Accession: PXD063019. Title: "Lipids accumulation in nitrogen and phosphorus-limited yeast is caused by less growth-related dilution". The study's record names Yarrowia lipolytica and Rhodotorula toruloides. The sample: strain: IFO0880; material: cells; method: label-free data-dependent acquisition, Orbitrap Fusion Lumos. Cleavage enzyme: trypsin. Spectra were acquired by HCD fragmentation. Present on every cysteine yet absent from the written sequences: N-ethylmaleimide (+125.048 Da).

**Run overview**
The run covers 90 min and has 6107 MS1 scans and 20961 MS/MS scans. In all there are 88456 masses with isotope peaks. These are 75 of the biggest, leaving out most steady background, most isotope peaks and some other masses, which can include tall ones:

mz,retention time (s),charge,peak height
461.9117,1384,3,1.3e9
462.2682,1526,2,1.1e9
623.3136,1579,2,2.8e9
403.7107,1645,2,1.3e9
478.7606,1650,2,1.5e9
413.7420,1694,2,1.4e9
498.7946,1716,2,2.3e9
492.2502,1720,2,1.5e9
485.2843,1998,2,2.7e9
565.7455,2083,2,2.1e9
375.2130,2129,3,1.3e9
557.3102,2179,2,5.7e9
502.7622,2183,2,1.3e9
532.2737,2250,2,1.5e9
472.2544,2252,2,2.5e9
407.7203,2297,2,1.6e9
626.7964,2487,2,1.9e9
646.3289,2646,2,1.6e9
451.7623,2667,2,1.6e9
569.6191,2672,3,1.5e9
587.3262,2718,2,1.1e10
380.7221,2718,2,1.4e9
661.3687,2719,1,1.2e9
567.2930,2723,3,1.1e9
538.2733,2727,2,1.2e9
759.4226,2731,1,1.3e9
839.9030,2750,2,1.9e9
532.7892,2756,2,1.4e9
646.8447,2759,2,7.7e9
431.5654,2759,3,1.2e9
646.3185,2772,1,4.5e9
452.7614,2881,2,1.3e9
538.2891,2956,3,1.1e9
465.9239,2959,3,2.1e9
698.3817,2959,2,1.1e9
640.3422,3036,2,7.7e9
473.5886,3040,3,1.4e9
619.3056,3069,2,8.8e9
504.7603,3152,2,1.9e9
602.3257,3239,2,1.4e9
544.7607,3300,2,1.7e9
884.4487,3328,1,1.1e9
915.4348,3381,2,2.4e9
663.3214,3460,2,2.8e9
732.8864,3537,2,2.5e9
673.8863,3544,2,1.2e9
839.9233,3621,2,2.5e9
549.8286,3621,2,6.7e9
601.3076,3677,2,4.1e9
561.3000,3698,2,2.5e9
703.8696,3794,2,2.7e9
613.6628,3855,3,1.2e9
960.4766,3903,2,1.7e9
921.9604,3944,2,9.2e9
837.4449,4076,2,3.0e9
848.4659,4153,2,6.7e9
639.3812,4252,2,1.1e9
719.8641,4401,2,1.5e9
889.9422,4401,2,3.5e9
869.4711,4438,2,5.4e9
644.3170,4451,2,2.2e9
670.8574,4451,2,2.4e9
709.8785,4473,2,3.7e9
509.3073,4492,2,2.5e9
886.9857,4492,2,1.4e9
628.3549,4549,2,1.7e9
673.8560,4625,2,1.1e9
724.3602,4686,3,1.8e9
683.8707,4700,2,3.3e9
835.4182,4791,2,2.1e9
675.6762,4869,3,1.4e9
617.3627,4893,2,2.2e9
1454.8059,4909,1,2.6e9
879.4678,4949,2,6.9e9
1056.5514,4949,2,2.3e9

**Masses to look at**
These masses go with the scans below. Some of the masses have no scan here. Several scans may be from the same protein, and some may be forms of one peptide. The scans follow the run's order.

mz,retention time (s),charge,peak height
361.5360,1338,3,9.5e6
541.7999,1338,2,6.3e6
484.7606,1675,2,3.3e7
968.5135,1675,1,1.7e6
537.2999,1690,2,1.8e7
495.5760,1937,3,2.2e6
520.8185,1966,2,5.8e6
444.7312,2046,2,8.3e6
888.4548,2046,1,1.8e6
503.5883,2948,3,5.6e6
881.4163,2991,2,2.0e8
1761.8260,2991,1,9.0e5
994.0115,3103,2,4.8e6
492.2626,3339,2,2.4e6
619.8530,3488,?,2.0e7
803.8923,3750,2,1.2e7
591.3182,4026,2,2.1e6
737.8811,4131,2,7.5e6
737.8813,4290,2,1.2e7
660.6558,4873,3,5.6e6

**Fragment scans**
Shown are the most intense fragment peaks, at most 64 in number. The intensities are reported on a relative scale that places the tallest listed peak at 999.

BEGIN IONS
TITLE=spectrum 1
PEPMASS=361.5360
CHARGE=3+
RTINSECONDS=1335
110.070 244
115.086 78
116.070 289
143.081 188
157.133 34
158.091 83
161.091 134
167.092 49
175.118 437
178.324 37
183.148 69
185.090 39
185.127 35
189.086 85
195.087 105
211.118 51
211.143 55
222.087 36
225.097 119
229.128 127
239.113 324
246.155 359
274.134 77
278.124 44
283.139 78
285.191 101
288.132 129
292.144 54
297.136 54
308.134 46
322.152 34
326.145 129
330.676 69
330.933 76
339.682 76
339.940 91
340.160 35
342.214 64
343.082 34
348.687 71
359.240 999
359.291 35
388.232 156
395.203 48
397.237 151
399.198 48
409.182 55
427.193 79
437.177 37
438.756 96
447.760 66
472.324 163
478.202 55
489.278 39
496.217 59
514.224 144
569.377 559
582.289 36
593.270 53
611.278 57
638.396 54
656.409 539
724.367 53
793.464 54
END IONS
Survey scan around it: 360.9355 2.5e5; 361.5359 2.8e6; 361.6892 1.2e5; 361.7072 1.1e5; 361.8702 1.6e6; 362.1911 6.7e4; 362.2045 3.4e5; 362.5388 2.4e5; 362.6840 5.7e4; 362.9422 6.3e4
Matches:
* STTHSPIIAR | 99%
Identified fragments: 175.118 (y1), 246.155 (y2), 359.240 (y3), 472.324 (y4), 569.377 (y5), 285.191 (y5++), 656.409 (y6), 793.464 (y7), 397.237 (y7++), 447.760 (y8++), 189.086 (b2), 427.193 (b4), 514.224 (b5), 611.278 (b6), 724.367 (b7), 158.091 (y1-NH3), 229.128 (y2-NH3), 342.214 (y3-NH3), 638.396 (y6-H2O), 388.232 (y7-H2O++), 438.756 (y8-H2O++), 489.278 (y9-H2O++), 409.182 (b4-H2O), 496.217 (b5-H2O), 593.270 (b6-H2O), 297.136 (b6-H2O++), 161.091 (a2), 399.198 (a4), 157.133 (internal IA-CO), 183.148 (internal PI-CO), 185.090 (internal SP), 185.127 (internal IA), 211.118 (internal TH-CO), 211.143 (internal PI), 225.097 (internal HS), 239.113 (internal TH), 308.134 (internal THS-H2O), 322.152 (internal HSP), 326.145 (internal THS), 340.160 (internal TTH), 110.070 (immonium H)

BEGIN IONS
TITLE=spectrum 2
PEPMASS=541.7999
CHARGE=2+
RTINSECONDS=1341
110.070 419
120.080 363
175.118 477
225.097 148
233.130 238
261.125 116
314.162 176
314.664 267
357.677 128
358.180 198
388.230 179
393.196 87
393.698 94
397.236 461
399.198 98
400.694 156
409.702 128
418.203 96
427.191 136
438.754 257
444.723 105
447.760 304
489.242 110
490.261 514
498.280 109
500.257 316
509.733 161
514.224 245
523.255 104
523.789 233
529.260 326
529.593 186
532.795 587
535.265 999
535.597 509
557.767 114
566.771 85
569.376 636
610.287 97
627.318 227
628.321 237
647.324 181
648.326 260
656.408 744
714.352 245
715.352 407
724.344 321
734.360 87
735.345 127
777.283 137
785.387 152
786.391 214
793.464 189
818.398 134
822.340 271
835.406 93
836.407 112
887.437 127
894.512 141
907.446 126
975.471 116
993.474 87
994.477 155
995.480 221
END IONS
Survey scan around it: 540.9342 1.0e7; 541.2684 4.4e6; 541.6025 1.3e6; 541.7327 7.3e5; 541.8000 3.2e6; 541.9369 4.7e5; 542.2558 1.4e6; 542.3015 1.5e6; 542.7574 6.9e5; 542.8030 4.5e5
Same neutral mass as scan 1, at another charge and at about the same time. The peaks in common include that scan's b4, b5, y1, y5, y6, y7, y7++ and y8++.
Matches:
* STTHSPIIAR | 99%
Identified fragments: 175.118 (y1), 569.376 (y5), 656.408 (y6), 793.464 (y7), 397.236 (y7++), 894.512 (y8), 447.760 (y8++), 498.280 (y9++), 427.191 (b4), 514.224 (b5), 388.230 (y7-H2O++), 438.754 (y8-H2O++), 399.198 (a4), 532.795 (parent-H2O++), 110.070 (immonium H)
Apparently also in the isolation window: RANTGFSTASHSIDR, charge 3, m/z 540.60; its peaks: 490.261 (y4), 500.257 (b5), 627.318 (y5), 647.324 (b6), 714.352 (y6), 734.360 (b7), 785.387 (y7), 835.406 (b8), 993.474 (b10)

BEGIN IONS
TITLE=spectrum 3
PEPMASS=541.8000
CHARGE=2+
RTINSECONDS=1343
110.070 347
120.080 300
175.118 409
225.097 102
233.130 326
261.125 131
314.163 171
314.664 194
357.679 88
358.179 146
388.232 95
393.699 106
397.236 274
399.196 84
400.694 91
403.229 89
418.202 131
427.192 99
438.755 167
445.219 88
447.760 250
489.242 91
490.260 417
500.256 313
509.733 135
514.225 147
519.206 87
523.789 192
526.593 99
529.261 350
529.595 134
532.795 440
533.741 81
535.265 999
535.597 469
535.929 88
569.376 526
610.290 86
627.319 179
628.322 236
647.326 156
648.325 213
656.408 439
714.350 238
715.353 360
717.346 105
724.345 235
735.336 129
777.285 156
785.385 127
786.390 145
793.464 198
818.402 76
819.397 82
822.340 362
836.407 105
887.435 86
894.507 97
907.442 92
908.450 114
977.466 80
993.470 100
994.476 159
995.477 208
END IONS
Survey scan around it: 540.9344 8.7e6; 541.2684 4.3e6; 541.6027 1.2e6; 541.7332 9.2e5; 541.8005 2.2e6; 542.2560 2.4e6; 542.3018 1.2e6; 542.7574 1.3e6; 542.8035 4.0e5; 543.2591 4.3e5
Same precursor as scan 2 and at about the same time. The peaks in common include scan 2's b5, y1, y5, y6, y7, y7++, y8 and y8++.
Matches:
* STTHSPIIAR | 99%
Identified fragments: 175.118 (y1), 569.376 (y5), 656.408 (y6), 793.464 (y7), 397.236 (y7++), 894.507 (y8), 447.760 (y8++), 427.192 (b4), 514.225 (b5), 388.232 (y7-H2O++), 438.755 (y8-H2O++), 399.196 (a4), 532.795 (parent-H2O++), 110.070 (immonium H)
Apparently also in the isolation window: RANTGFSTASHSIDR, charge 3, m/z 540.60; its peaks: 403.229 (y3), 490.260 (y4), 500.256 (b5), 627.319 (y5), 647.326 (b6), 714.350 (y6), 785.385 (y7), 993.470 (b10)

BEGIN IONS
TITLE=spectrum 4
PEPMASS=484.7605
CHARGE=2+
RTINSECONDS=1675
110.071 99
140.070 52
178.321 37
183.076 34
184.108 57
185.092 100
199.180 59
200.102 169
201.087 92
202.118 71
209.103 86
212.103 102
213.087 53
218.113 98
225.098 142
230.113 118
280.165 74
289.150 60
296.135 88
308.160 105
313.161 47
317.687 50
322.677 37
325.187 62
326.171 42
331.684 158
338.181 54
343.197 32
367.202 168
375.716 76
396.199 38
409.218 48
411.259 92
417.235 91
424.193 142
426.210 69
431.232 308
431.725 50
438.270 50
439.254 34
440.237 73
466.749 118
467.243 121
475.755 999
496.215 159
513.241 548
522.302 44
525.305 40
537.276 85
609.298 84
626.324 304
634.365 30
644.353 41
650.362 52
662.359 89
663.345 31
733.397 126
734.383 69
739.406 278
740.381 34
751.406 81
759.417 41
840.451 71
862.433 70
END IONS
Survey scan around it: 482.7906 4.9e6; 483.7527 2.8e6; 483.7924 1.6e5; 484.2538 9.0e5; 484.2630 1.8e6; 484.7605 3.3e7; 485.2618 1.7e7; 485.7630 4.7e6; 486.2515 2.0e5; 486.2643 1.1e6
Matches:
* QTLISHAQA | 99%
Identified fragments: 218.113 (y2), 289.150 (y3), 426.210 (y4), 513.241 (y5), 626.324 (y6), 739.406 (y7), 840.451 (y8), 230.113 (b2), 343.197 (b3), 751.406 (b7), 440.237 (b8++), 200.102 (y2-H2O), 201.087 (y2-NH3), 496.215 (y5-NH3), 609.298 (y6-NH3), 212.103 (b2-H2O), 213.087 (b2-NH3), 325.187 (b3-H2O), 326.171 (b3-NH3), 438.270 (b4-H2O), 439.254 (b4-NH3), 525.305 (b5-H2O), 662.359 (b6-H2O), 663.345 (b6-NH3), 331.684 (b6-H2O++), 733.397 (b7-H2O), 734.383 (b7-NH3), 367.202 (b7-H2O++), 862.433 (b8-NH3), 431.232 (b8-H2O++), 431.725 (b8-NH3++), 202.118 (a2), 475.755 (parent-H2O++), 209.103 (internal HA), 225.098 (internal SH), 296.135 (internal SHA), 338.181 (internal ISH), 409.218 (internal ISHA), 424.193 (internal SHAQ), 110.071 (immonium H)

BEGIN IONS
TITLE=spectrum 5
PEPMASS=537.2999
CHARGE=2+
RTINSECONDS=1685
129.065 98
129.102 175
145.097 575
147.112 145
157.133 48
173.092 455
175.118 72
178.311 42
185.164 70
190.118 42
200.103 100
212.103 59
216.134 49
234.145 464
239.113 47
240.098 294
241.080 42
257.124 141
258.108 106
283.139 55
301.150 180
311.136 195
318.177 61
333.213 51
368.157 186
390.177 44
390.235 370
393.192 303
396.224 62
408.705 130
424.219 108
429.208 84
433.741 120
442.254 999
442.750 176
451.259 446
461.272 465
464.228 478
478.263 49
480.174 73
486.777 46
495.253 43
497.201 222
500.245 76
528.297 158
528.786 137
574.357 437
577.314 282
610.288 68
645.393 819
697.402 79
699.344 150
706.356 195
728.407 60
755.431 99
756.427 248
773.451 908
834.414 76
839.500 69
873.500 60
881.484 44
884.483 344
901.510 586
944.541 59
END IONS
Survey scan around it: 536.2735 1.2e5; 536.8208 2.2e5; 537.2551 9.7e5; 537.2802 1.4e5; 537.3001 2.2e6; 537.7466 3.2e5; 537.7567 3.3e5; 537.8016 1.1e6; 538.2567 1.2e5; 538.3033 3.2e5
Matches:
* TAQQALAGVSK | 99%
Identified fragments: 147.112 (y1), 234.145 (y2), 333.213 (y3), 390.235 (y4), 461.272 (y5), 574.357 (y6), 645.393 (y7), 773.451 (y8), 901.510 (y9), 451.259 (y9++), 486.777 (y10++), 173.092 (b2), 301.150 (b3), 429.208 (b4), 500.245 (b5), 129.102 (y1-H2O), 216.134 (y2-H2O), 756.427 (y8-NH3), 884.483 (y9-NH3), 442.254 (y9-H2O++), 442.750 (y9-NH3++), 478.263 (y10-NH3++), 283.139 (b3-H2O), 145.097 (a2), 528.297 (parent-H2O++), 528.786 (parent-NH3++), 129.065 (internal AG), 200.103 (internal AQ), 257.124 (internal QQ)

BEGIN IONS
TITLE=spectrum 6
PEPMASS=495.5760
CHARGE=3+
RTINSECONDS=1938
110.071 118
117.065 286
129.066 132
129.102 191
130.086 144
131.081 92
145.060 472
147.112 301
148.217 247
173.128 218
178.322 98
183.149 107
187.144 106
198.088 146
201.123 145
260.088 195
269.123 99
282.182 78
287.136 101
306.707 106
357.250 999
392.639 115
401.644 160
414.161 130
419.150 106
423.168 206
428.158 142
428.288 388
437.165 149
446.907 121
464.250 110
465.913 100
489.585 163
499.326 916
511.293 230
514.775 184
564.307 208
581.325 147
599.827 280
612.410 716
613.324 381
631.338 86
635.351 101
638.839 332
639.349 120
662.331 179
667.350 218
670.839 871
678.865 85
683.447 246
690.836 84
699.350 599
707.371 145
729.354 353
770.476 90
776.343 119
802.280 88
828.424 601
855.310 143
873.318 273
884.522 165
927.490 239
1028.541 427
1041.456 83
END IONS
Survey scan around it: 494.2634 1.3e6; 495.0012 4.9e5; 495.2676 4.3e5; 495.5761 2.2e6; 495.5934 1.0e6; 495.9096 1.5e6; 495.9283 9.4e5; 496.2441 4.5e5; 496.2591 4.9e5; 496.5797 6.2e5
Matches:
* SGDGM[Oxidation]HNSALAAPLK | 99%
Identified fragments: 147.112 (y1), 357.250 (y3), 428.288 (y4), 499.326 (y5), 612.410 (y6), 306.707 (y6++), 683.447 (y7), 770.476 (y8), 884.522 (y9), 511.293 (y10++), 613.324 (y12++), 670.839 (y13++), 699.350 (y14++), 145.060 (b2), 260.088 (b3), 802.280 (b8), 401.644 (b8++), 873.318 (b9), 437.165 (b9++), 129.102 (y1-H2O), 130.086 (y1-NH3), 581.325 (y12-CH4SO++), 638.839 (y13-CH4SO++), 662.331 (y13-NH3++), 667.350 (y14-CH4SO++), 690.836 (y14-NH3++), 392.639 (b8-H2O++), 855.310 (b9-H2O), 428.158 (b9-H2O++), 117.065 (a2), 282.182 (internal APL), 110.071 (immonium H)
Apparently also in the isolation window: AGSAAVTVVDSHSGVK, charge 3, m/z 495.59; its peaks: 129.066 (b2), 287.136 (b4), 729.354 (y7), 828.424 (y8), 927.490 (y9), 1028.541 (y10)

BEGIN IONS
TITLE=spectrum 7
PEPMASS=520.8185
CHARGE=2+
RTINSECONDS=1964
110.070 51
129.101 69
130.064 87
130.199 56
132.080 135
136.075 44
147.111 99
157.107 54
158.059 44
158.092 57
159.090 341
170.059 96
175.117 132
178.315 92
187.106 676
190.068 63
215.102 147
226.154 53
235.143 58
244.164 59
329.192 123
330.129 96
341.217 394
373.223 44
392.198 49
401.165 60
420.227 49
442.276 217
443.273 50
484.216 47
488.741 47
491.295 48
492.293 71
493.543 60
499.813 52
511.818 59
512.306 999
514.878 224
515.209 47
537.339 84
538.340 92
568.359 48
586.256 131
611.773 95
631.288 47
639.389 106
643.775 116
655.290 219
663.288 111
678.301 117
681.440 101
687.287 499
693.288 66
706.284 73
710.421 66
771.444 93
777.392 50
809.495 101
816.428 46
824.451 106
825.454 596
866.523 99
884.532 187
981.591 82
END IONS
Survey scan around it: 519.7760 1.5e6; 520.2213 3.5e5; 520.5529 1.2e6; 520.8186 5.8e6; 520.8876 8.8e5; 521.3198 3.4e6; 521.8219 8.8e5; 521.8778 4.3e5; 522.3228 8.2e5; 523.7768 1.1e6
Matches:
* RLLQGLQGR | 85%
* none of these | 15%
Identified fragments: 175.117 (y1), 771.444 (y7), 884.532 (y8), 568.359 (b5), 681.440 (b6), 809.495 (b7), 866.523 (b8), 157.107 (y1-H2O), 158.092 (y1-NH3), 511.818 (parent-H2O++), 512.306 (parent-NH3++)
Apparently also in the isolation window: DVDATPVPPK, charge 2, m/z 519.78; its peaks: 147.111 (y1), 215.102 (b2), 244.164 (y2), 330.129 (b3), 341.217 (y3), 401.165 (b4), 537.339 (y5), 824.451 (y8)

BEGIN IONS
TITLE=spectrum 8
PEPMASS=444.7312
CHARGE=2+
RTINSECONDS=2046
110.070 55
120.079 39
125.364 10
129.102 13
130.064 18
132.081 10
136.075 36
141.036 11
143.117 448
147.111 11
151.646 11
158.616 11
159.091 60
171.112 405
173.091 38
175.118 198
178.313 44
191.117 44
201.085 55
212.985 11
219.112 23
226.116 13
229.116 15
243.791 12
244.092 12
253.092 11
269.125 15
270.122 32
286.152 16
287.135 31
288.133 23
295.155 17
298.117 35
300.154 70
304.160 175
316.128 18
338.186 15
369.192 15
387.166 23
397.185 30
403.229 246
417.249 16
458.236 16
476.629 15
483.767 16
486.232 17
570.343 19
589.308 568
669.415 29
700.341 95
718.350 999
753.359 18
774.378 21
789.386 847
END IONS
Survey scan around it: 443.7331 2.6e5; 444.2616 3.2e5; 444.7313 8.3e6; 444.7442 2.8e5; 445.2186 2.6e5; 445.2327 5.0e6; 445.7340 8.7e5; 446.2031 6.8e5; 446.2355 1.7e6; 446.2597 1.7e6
Matches:
* VAEWVER | 99%
Identified fragments: 175.118 (y1), 304.160 (y2), 403.229 (y3), 589.308 (y4), 295.155 (y4++), 718.350 (y5), 789.386 (y6), 171.112 (b2), 300.154 (b3), 486.232 (b4), 286.152 (y2-H2O), 287.135 (y2-NH3), 700.341 (y5-H2O), 143.117 (a2), 458.236 (a4), 173.091 (internal AE-CO), 201.085 (internal AE), 229.116 (internal VE), 288.133 (internal EW-CO), 298.117 (internal EW-H2O), 316.128 (internal EW), 387.166 (internal AEW), 159.091 (immonium W)

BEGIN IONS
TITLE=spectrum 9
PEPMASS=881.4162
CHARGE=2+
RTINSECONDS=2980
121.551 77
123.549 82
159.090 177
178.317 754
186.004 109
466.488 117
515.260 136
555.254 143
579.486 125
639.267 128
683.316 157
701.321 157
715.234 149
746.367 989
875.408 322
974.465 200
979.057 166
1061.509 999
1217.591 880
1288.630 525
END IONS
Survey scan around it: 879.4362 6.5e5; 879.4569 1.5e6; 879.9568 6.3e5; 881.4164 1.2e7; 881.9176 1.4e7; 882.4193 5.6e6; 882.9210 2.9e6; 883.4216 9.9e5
Matches:
* GETWAGVSVEPSTEQGK | 90%
Identified fragments: 746.367 (y7), 875.408 (y8), 974.465 (y9), 1061.509 (y10), 1217.591 (y12), 1288.630 (y13), 701.321 (b7), 683.316 (b7-H2O), 159.090 (immonium W)

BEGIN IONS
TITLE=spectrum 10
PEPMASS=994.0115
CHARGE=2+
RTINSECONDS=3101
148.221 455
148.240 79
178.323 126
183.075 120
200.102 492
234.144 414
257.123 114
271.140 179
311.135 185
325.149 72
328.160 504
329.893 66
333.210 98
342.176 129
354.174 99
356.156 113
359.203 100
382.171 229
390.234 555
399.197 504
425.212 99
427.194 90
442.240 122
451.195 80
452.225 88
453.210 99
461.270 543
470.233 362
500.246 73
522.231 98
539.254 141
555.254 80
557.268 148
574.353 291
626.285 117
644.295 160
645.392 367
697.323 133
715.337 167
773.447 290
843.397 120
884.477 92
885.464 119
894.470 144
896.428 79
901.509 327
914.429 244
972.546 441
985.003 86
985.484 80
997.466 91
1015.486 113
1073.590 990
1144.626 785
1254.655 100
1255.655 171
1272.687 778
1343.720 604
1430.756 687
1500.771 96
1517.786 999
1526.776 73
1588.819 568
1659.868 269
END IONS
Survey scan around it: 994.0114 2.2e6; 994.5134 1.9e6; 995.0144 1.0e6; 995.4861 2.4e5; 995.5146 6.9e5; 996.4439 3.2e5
Compared with scan 5, the neutral mass is about 913.42 Da heavier. Recurring here: that scan's y2, y3, y4, y5, y6, y7, y8 and y9.
Matches:
* AQQAASSAQATAQQALAGVSK | 99%
Identified fragments: 234.144 (y2), 333.210 (y3), 390.234 (y4), 461.270 (y5), 574.353 (y6), 645.392 (y7), 773.447 (y8), 901.509 (y9), 972.546 (y10), 1073.590 (y11), 1144.626 (y12), 1272.687 (y13), 1343.720 (y14), 1430.756 (y15), 1517.786 (y16), 1588.819 (y17), 1659.868 (y18), 894.470 (y19++), 200.102 (b2), 328.160 (b3), 399.197 (b4), 470.233 (b5), 557.268 (b6), 644.295 (b7), 715.337 (b8), 843.397 (b9), 914.429 (b10), 1015.486 (b11), 884.477 (y9-NH3), 1255.655 (y13-NH3), 1500.771 (y16-NH3), 885.464 (y19-H2O++), 183.075 (b2-NH3), 311.135 (b3-NH3), 382.171 (b4-NH3), 452.225 (b5-H2O), 453.210 (b5-NH3), 539.254 (b6-H2O), 626.285 (b7-H2O), 697.323 (b8-H2O), 896.428 (b10-H2O), 997.466 (b11-H2O), 442.240 (a5), 985.003 (parent-H2O++), 985.484 (parent-NH3++), 257.123 (internal QQ), 271.140 (internal QAA)

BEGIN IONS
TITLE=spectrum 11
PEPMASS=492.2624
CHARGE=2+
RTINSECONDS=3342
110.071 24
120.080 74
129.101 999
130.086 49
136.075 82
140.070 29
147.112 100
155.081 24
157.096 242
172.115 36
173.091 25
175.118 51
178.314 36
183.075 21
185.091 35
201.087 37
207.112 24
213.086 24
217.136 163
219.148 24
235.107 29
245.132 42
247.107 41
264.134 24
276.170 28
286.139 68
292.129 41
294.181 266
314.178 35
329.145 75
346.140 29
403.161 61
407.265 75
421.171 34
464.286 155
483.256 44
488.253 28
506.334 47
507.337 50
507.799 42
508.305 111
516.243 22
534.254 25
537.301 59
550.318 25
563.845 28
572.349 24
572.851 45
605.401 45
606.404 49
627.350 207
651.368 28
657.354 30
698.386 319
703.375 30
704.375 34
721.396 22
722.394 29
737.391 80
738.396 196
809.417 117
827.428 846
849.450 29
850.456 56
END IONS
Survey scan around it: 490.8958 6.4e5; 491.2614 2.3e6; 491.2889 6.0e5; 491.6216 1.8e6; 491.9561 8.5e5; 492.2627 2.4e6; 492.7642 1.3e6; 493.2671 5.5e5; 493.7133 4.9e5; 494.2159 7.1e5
Matches:
* GVEAYGIFK | 99%
Identified fragments: 147.112 (y1), 294.181 (y2), 407.265 (y3), 464.286 (y4), 627.350 (y5), 314.178 (y5++), 698.386 (y6), 827.428 (y7), 157.096 (b2), 286.139 (b3), 130.086 (y1-NH3), 276.170 (y2-H2O), 809.417 (y7-H2O), 129.101 (a2), 483.256 (parent-H2O++), 173.091 (internal EA-CO), 183.075 (internal EA-H2O), 201.087 (internal EA), 207.112 (internal AY-CO), 235.107 (internal AY), 292.129 (internal AYG), 421.171 (internal EAYG), 120.080 (immonium F), 136.075 (immonium Y)

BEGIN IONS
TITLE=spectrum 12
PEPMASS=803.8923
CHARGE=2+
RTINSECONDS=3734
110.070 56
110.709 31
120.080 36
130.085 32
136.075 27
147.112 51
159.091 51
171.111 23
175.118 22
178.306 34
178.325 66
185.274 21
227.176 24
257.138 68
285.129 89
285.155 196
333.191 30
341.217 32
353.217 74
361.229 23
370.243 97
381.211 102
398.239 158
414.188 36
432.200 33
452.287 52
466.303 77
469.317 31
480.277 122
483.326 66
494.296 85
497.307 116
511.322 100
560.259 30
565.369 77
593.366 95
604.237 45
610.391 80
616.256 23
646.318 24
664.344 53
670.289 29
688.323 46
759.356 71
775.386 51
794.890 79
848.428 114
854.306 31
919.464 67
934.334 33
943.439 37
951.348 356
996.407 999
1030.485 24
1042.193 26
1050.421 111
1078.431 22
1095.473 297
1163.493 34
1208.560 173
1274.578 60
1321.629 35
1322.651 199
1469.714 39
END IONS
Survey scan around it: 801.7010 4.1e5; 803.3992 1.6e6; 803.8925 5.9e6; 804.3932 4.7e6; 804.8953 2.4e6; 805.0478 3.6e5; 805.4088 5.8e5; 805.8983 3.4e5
Matches:
* HFFQQAPSPSFWK | 99%
Identified fragments: 147.112 (y1), 333.191 (y2), 664.344 (y5), 848.428 (y7), 919.464 (y8), 1322.651 (y11), 1469.714 (y12), 285.129 (b2), 432.200 (b3), 560.259 (b4), 688.323 (b5), 759.356 (b6), 943.439 (b8), 1274.578 (b11), 130.085 (y1-NH3), 1030.485 (y9-NH3), 414.188 (b3-H2O), 257.138 (a2), 794.890 (parent-H2O++), 110.070 (immonium H), 120.080 (immonium F), 159.091 (immonium W)

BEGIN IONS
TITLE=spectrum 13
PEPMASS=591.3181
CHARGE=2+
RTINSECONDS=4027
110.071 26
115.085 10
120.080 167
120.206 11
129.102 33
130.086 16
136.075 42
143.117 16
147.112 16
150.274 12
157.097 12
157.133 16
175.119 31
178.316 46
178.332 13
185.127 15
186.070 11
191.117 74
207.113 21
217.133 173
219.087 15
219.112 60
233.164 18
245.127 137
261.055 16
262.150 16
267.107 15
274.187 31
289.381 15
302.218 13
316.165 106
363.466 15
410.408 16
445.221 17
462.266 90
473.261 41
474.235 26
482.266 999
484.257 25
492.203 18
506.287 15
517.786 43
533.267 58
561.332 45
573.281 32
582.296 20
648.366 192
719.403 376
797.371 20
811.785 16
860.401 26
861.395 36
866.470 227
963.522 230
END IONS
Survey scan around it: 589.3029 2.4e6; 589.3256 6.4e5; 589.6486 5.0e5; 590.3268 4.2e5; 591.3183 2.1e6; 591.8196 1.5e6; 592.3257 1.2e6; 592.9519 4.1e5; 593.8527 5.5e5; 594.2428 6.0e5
Matches: no reliable match

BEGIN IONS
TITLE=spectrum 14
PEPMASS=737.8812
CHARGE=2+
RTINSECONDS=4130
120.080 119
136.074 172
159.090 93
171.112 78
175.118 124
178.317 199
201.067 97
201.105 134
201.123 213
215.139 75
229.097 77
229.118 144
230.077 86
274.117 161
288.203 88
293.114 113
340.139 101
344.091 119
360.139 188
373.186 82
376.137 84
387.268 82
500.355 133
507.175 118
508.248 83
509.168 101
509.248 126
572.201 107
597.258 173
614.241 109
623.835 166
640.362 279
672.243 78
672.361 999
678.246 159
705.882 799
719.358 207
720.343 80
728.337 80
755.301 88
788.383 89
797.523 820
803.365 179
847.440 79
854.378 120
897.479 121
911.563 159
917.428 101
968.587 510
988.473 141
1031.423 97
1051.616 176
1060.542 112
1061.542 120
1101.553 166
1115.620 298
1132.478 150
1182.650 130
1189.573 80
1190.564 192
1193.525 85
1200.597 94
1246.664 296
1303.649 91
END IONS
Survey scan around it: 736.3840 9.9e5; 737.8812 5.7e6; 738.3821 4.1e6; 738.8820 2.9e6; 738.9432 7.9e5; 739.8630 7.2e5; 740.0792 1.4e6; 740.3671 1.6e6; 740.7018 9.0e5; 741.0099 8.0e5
Matches:
* MPMM[Oxidation]GNPTVLVLR | 98%
Identified fragments: 175.118 (y1), 288.203 (y2), 387.268 (y3), 500.355 (y4), 797.523 (y7), 911.563 (y8), 968.587 (y9), 1115.620 (y10), 1246.664 (y11), 623.835 (y11++), 672.361 (y12++), 229.097 (b2), 360.139 (b3), 507.175 (b4), 678.246 (b6), 640.362 (y12-CH4SO++), 614.241 (b6-CH4SO), 201.105 (a2), 705.882 (parent-CH4SO++), 376.137 (internal PMM[Oxidation])

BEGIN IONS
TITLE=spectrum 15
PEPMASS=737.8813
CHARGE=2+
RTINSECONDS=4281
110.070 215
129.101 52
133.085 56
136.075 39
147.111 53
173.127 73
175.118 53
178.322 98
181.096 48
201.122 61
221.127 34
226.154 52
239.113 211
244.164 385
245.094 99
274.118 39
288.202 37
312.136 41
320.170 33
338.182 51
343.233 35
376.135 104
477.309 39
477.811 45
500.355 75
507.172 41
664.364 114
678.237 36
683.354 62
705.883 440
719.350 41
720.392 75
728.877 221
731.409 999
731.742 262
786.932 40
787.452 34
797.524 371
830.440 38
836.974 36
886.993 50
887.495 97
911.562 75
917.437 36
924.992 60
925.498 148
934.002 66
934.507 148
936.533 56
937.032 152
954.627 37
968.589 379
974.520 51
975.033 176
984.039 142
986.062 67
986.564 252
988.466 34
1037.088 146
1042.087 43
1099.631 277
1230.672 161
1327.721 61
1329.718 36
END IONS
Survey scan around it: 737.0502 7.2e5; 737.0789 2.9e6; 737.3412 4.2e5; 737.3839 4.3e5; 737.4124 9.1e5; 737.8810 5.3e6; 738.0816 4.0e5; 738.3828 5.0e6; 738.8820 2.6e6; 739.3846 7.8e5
Same precursor as scan 14, but 3 min later. A modification may sit on another residue here, which would move the fragments between the two sites. Shared peaks include scan 14's b4, b6, y1, y2, y4, y7, y8 and y9.
Matches:
* M[Oxidation]PMMGNPTVLVLR | 99%
Identified fragments: 175.118 (y1), 288.202 (y2), 500.355 (y4), 797.524 (y7), 911.562 (y8), 968.589 (y9), 1099.631 (y10), 1230.672 (y11), 1327.721 (y12), 664.364 (y12++), 245.094 (b2), 376.135 (b3), 507.172 (b4), 678.237 (b6), 181.096 (b2-CH4SO), 312.136 (b3-CH4SO), 705.883 (parent-CH4SO++), 728.877 (parent-H2O++)

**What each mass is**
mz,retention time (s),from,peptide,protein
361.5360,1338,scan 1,STTHSPIIAR,FGENESH: predicted gene_15.96 protein (A0A0K3CMR6)
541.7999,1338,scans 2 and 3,STTHSPIIAR,FGENESH: predicted gene_15.96 protein (A0A0K3CMR6)
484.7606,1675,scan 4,QTLISHAQA,Glutathione S-transferase (A0A0K3C7D6)
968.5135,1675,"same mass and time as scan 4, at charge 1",QTLISHAQA,Glutathione S-transferase (A0A0K3C7D6)
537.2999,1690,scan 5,TAQQALAGVSK,F-type H+-transporting ATPase subunit g (A0A0K3C563)
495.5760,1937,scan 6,SGDGM[Oxidation]HNSALAAPLK,FGENESH: predicted gene_15.96 protein (A0A0K3CMR6)
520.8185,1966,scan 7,RLLQGLQGR,"Lipoyl synthase, mitochondrial (A0A0K3CDC3)"
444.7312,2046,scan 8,VAEWVER,Glutathione S-transferase (A0A0K3C7D6)
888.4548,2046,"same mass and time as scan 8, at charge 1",VAEWVER,Glutathione S-transferase (A0A0K3C7D6)
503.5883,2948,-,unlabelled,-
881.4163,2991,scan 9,GETWAGVSVEPSTEQGK,T-complex protein 1 subunit eta (A0A0K3CAL2)
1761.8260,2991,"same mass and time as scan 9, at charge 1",GETWAGVSVEPSTEQGK,T-complex protein 1 subunit eta (A0A0K3CAL2)
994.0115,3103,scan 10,AQQAASSAQATAQQALAGVSK,F-type H+-transporting ATPase subunit g (A0A0K3C563)
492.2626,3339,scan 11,GVEAYGIFK,F-type H+-transporting ATPase subunit g (A0A0K3C563)
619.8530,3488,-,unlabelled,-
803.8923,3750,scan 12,HFFQQAPSPSFWK,F-type H+-transporting ATPase subunit g (A0A0K3C563)
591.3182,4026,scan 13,unlabelled,-
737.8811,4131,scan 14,MPMM[Oxidation]GNPTVLVLR,T-complex protein 1 subunit eta (A0A0K3CAL2)
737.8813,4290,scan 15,M[Oxidation]PMMGNPTVLVLR,T-complex protein 1 subunit eta (A0A0K3CAL2)
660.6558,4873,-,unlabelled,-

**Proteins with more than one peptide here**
- Scans 1, 2, 3 and 6: 2 peptides of FGENESH: predicted gene_15.96 protein (FGENESH: predicted gene_15.96, A0A0K3CMR6). These scans cover residues 30-44 and 299-308 of its 949 residues.
- Scans 4 and 8: 2 peptides of Glutathione S-transferase (FGENESH: predicted gene_1.453, A0A0K3C7D6). These scans cover residues 179-187 and 242-248 of its 267 residues.
- Scans 5, 10, 11 and 12: 4 peptides of F-type H+-transporting ATPase subunit g (FGENESH: predicted gene_1.635, A0A0K3C563). These scans cover residues 30-50, 106-118 and 133-141 of its 165 residues.
- Scans 9, 14 and 15: 2 peptides of T-complex protein 1 subunit eta (FGENESH: predicted gene_1.52, A0A0K3CAL2). These scans cover residues 5-17 and 479-495 of its 565 residues.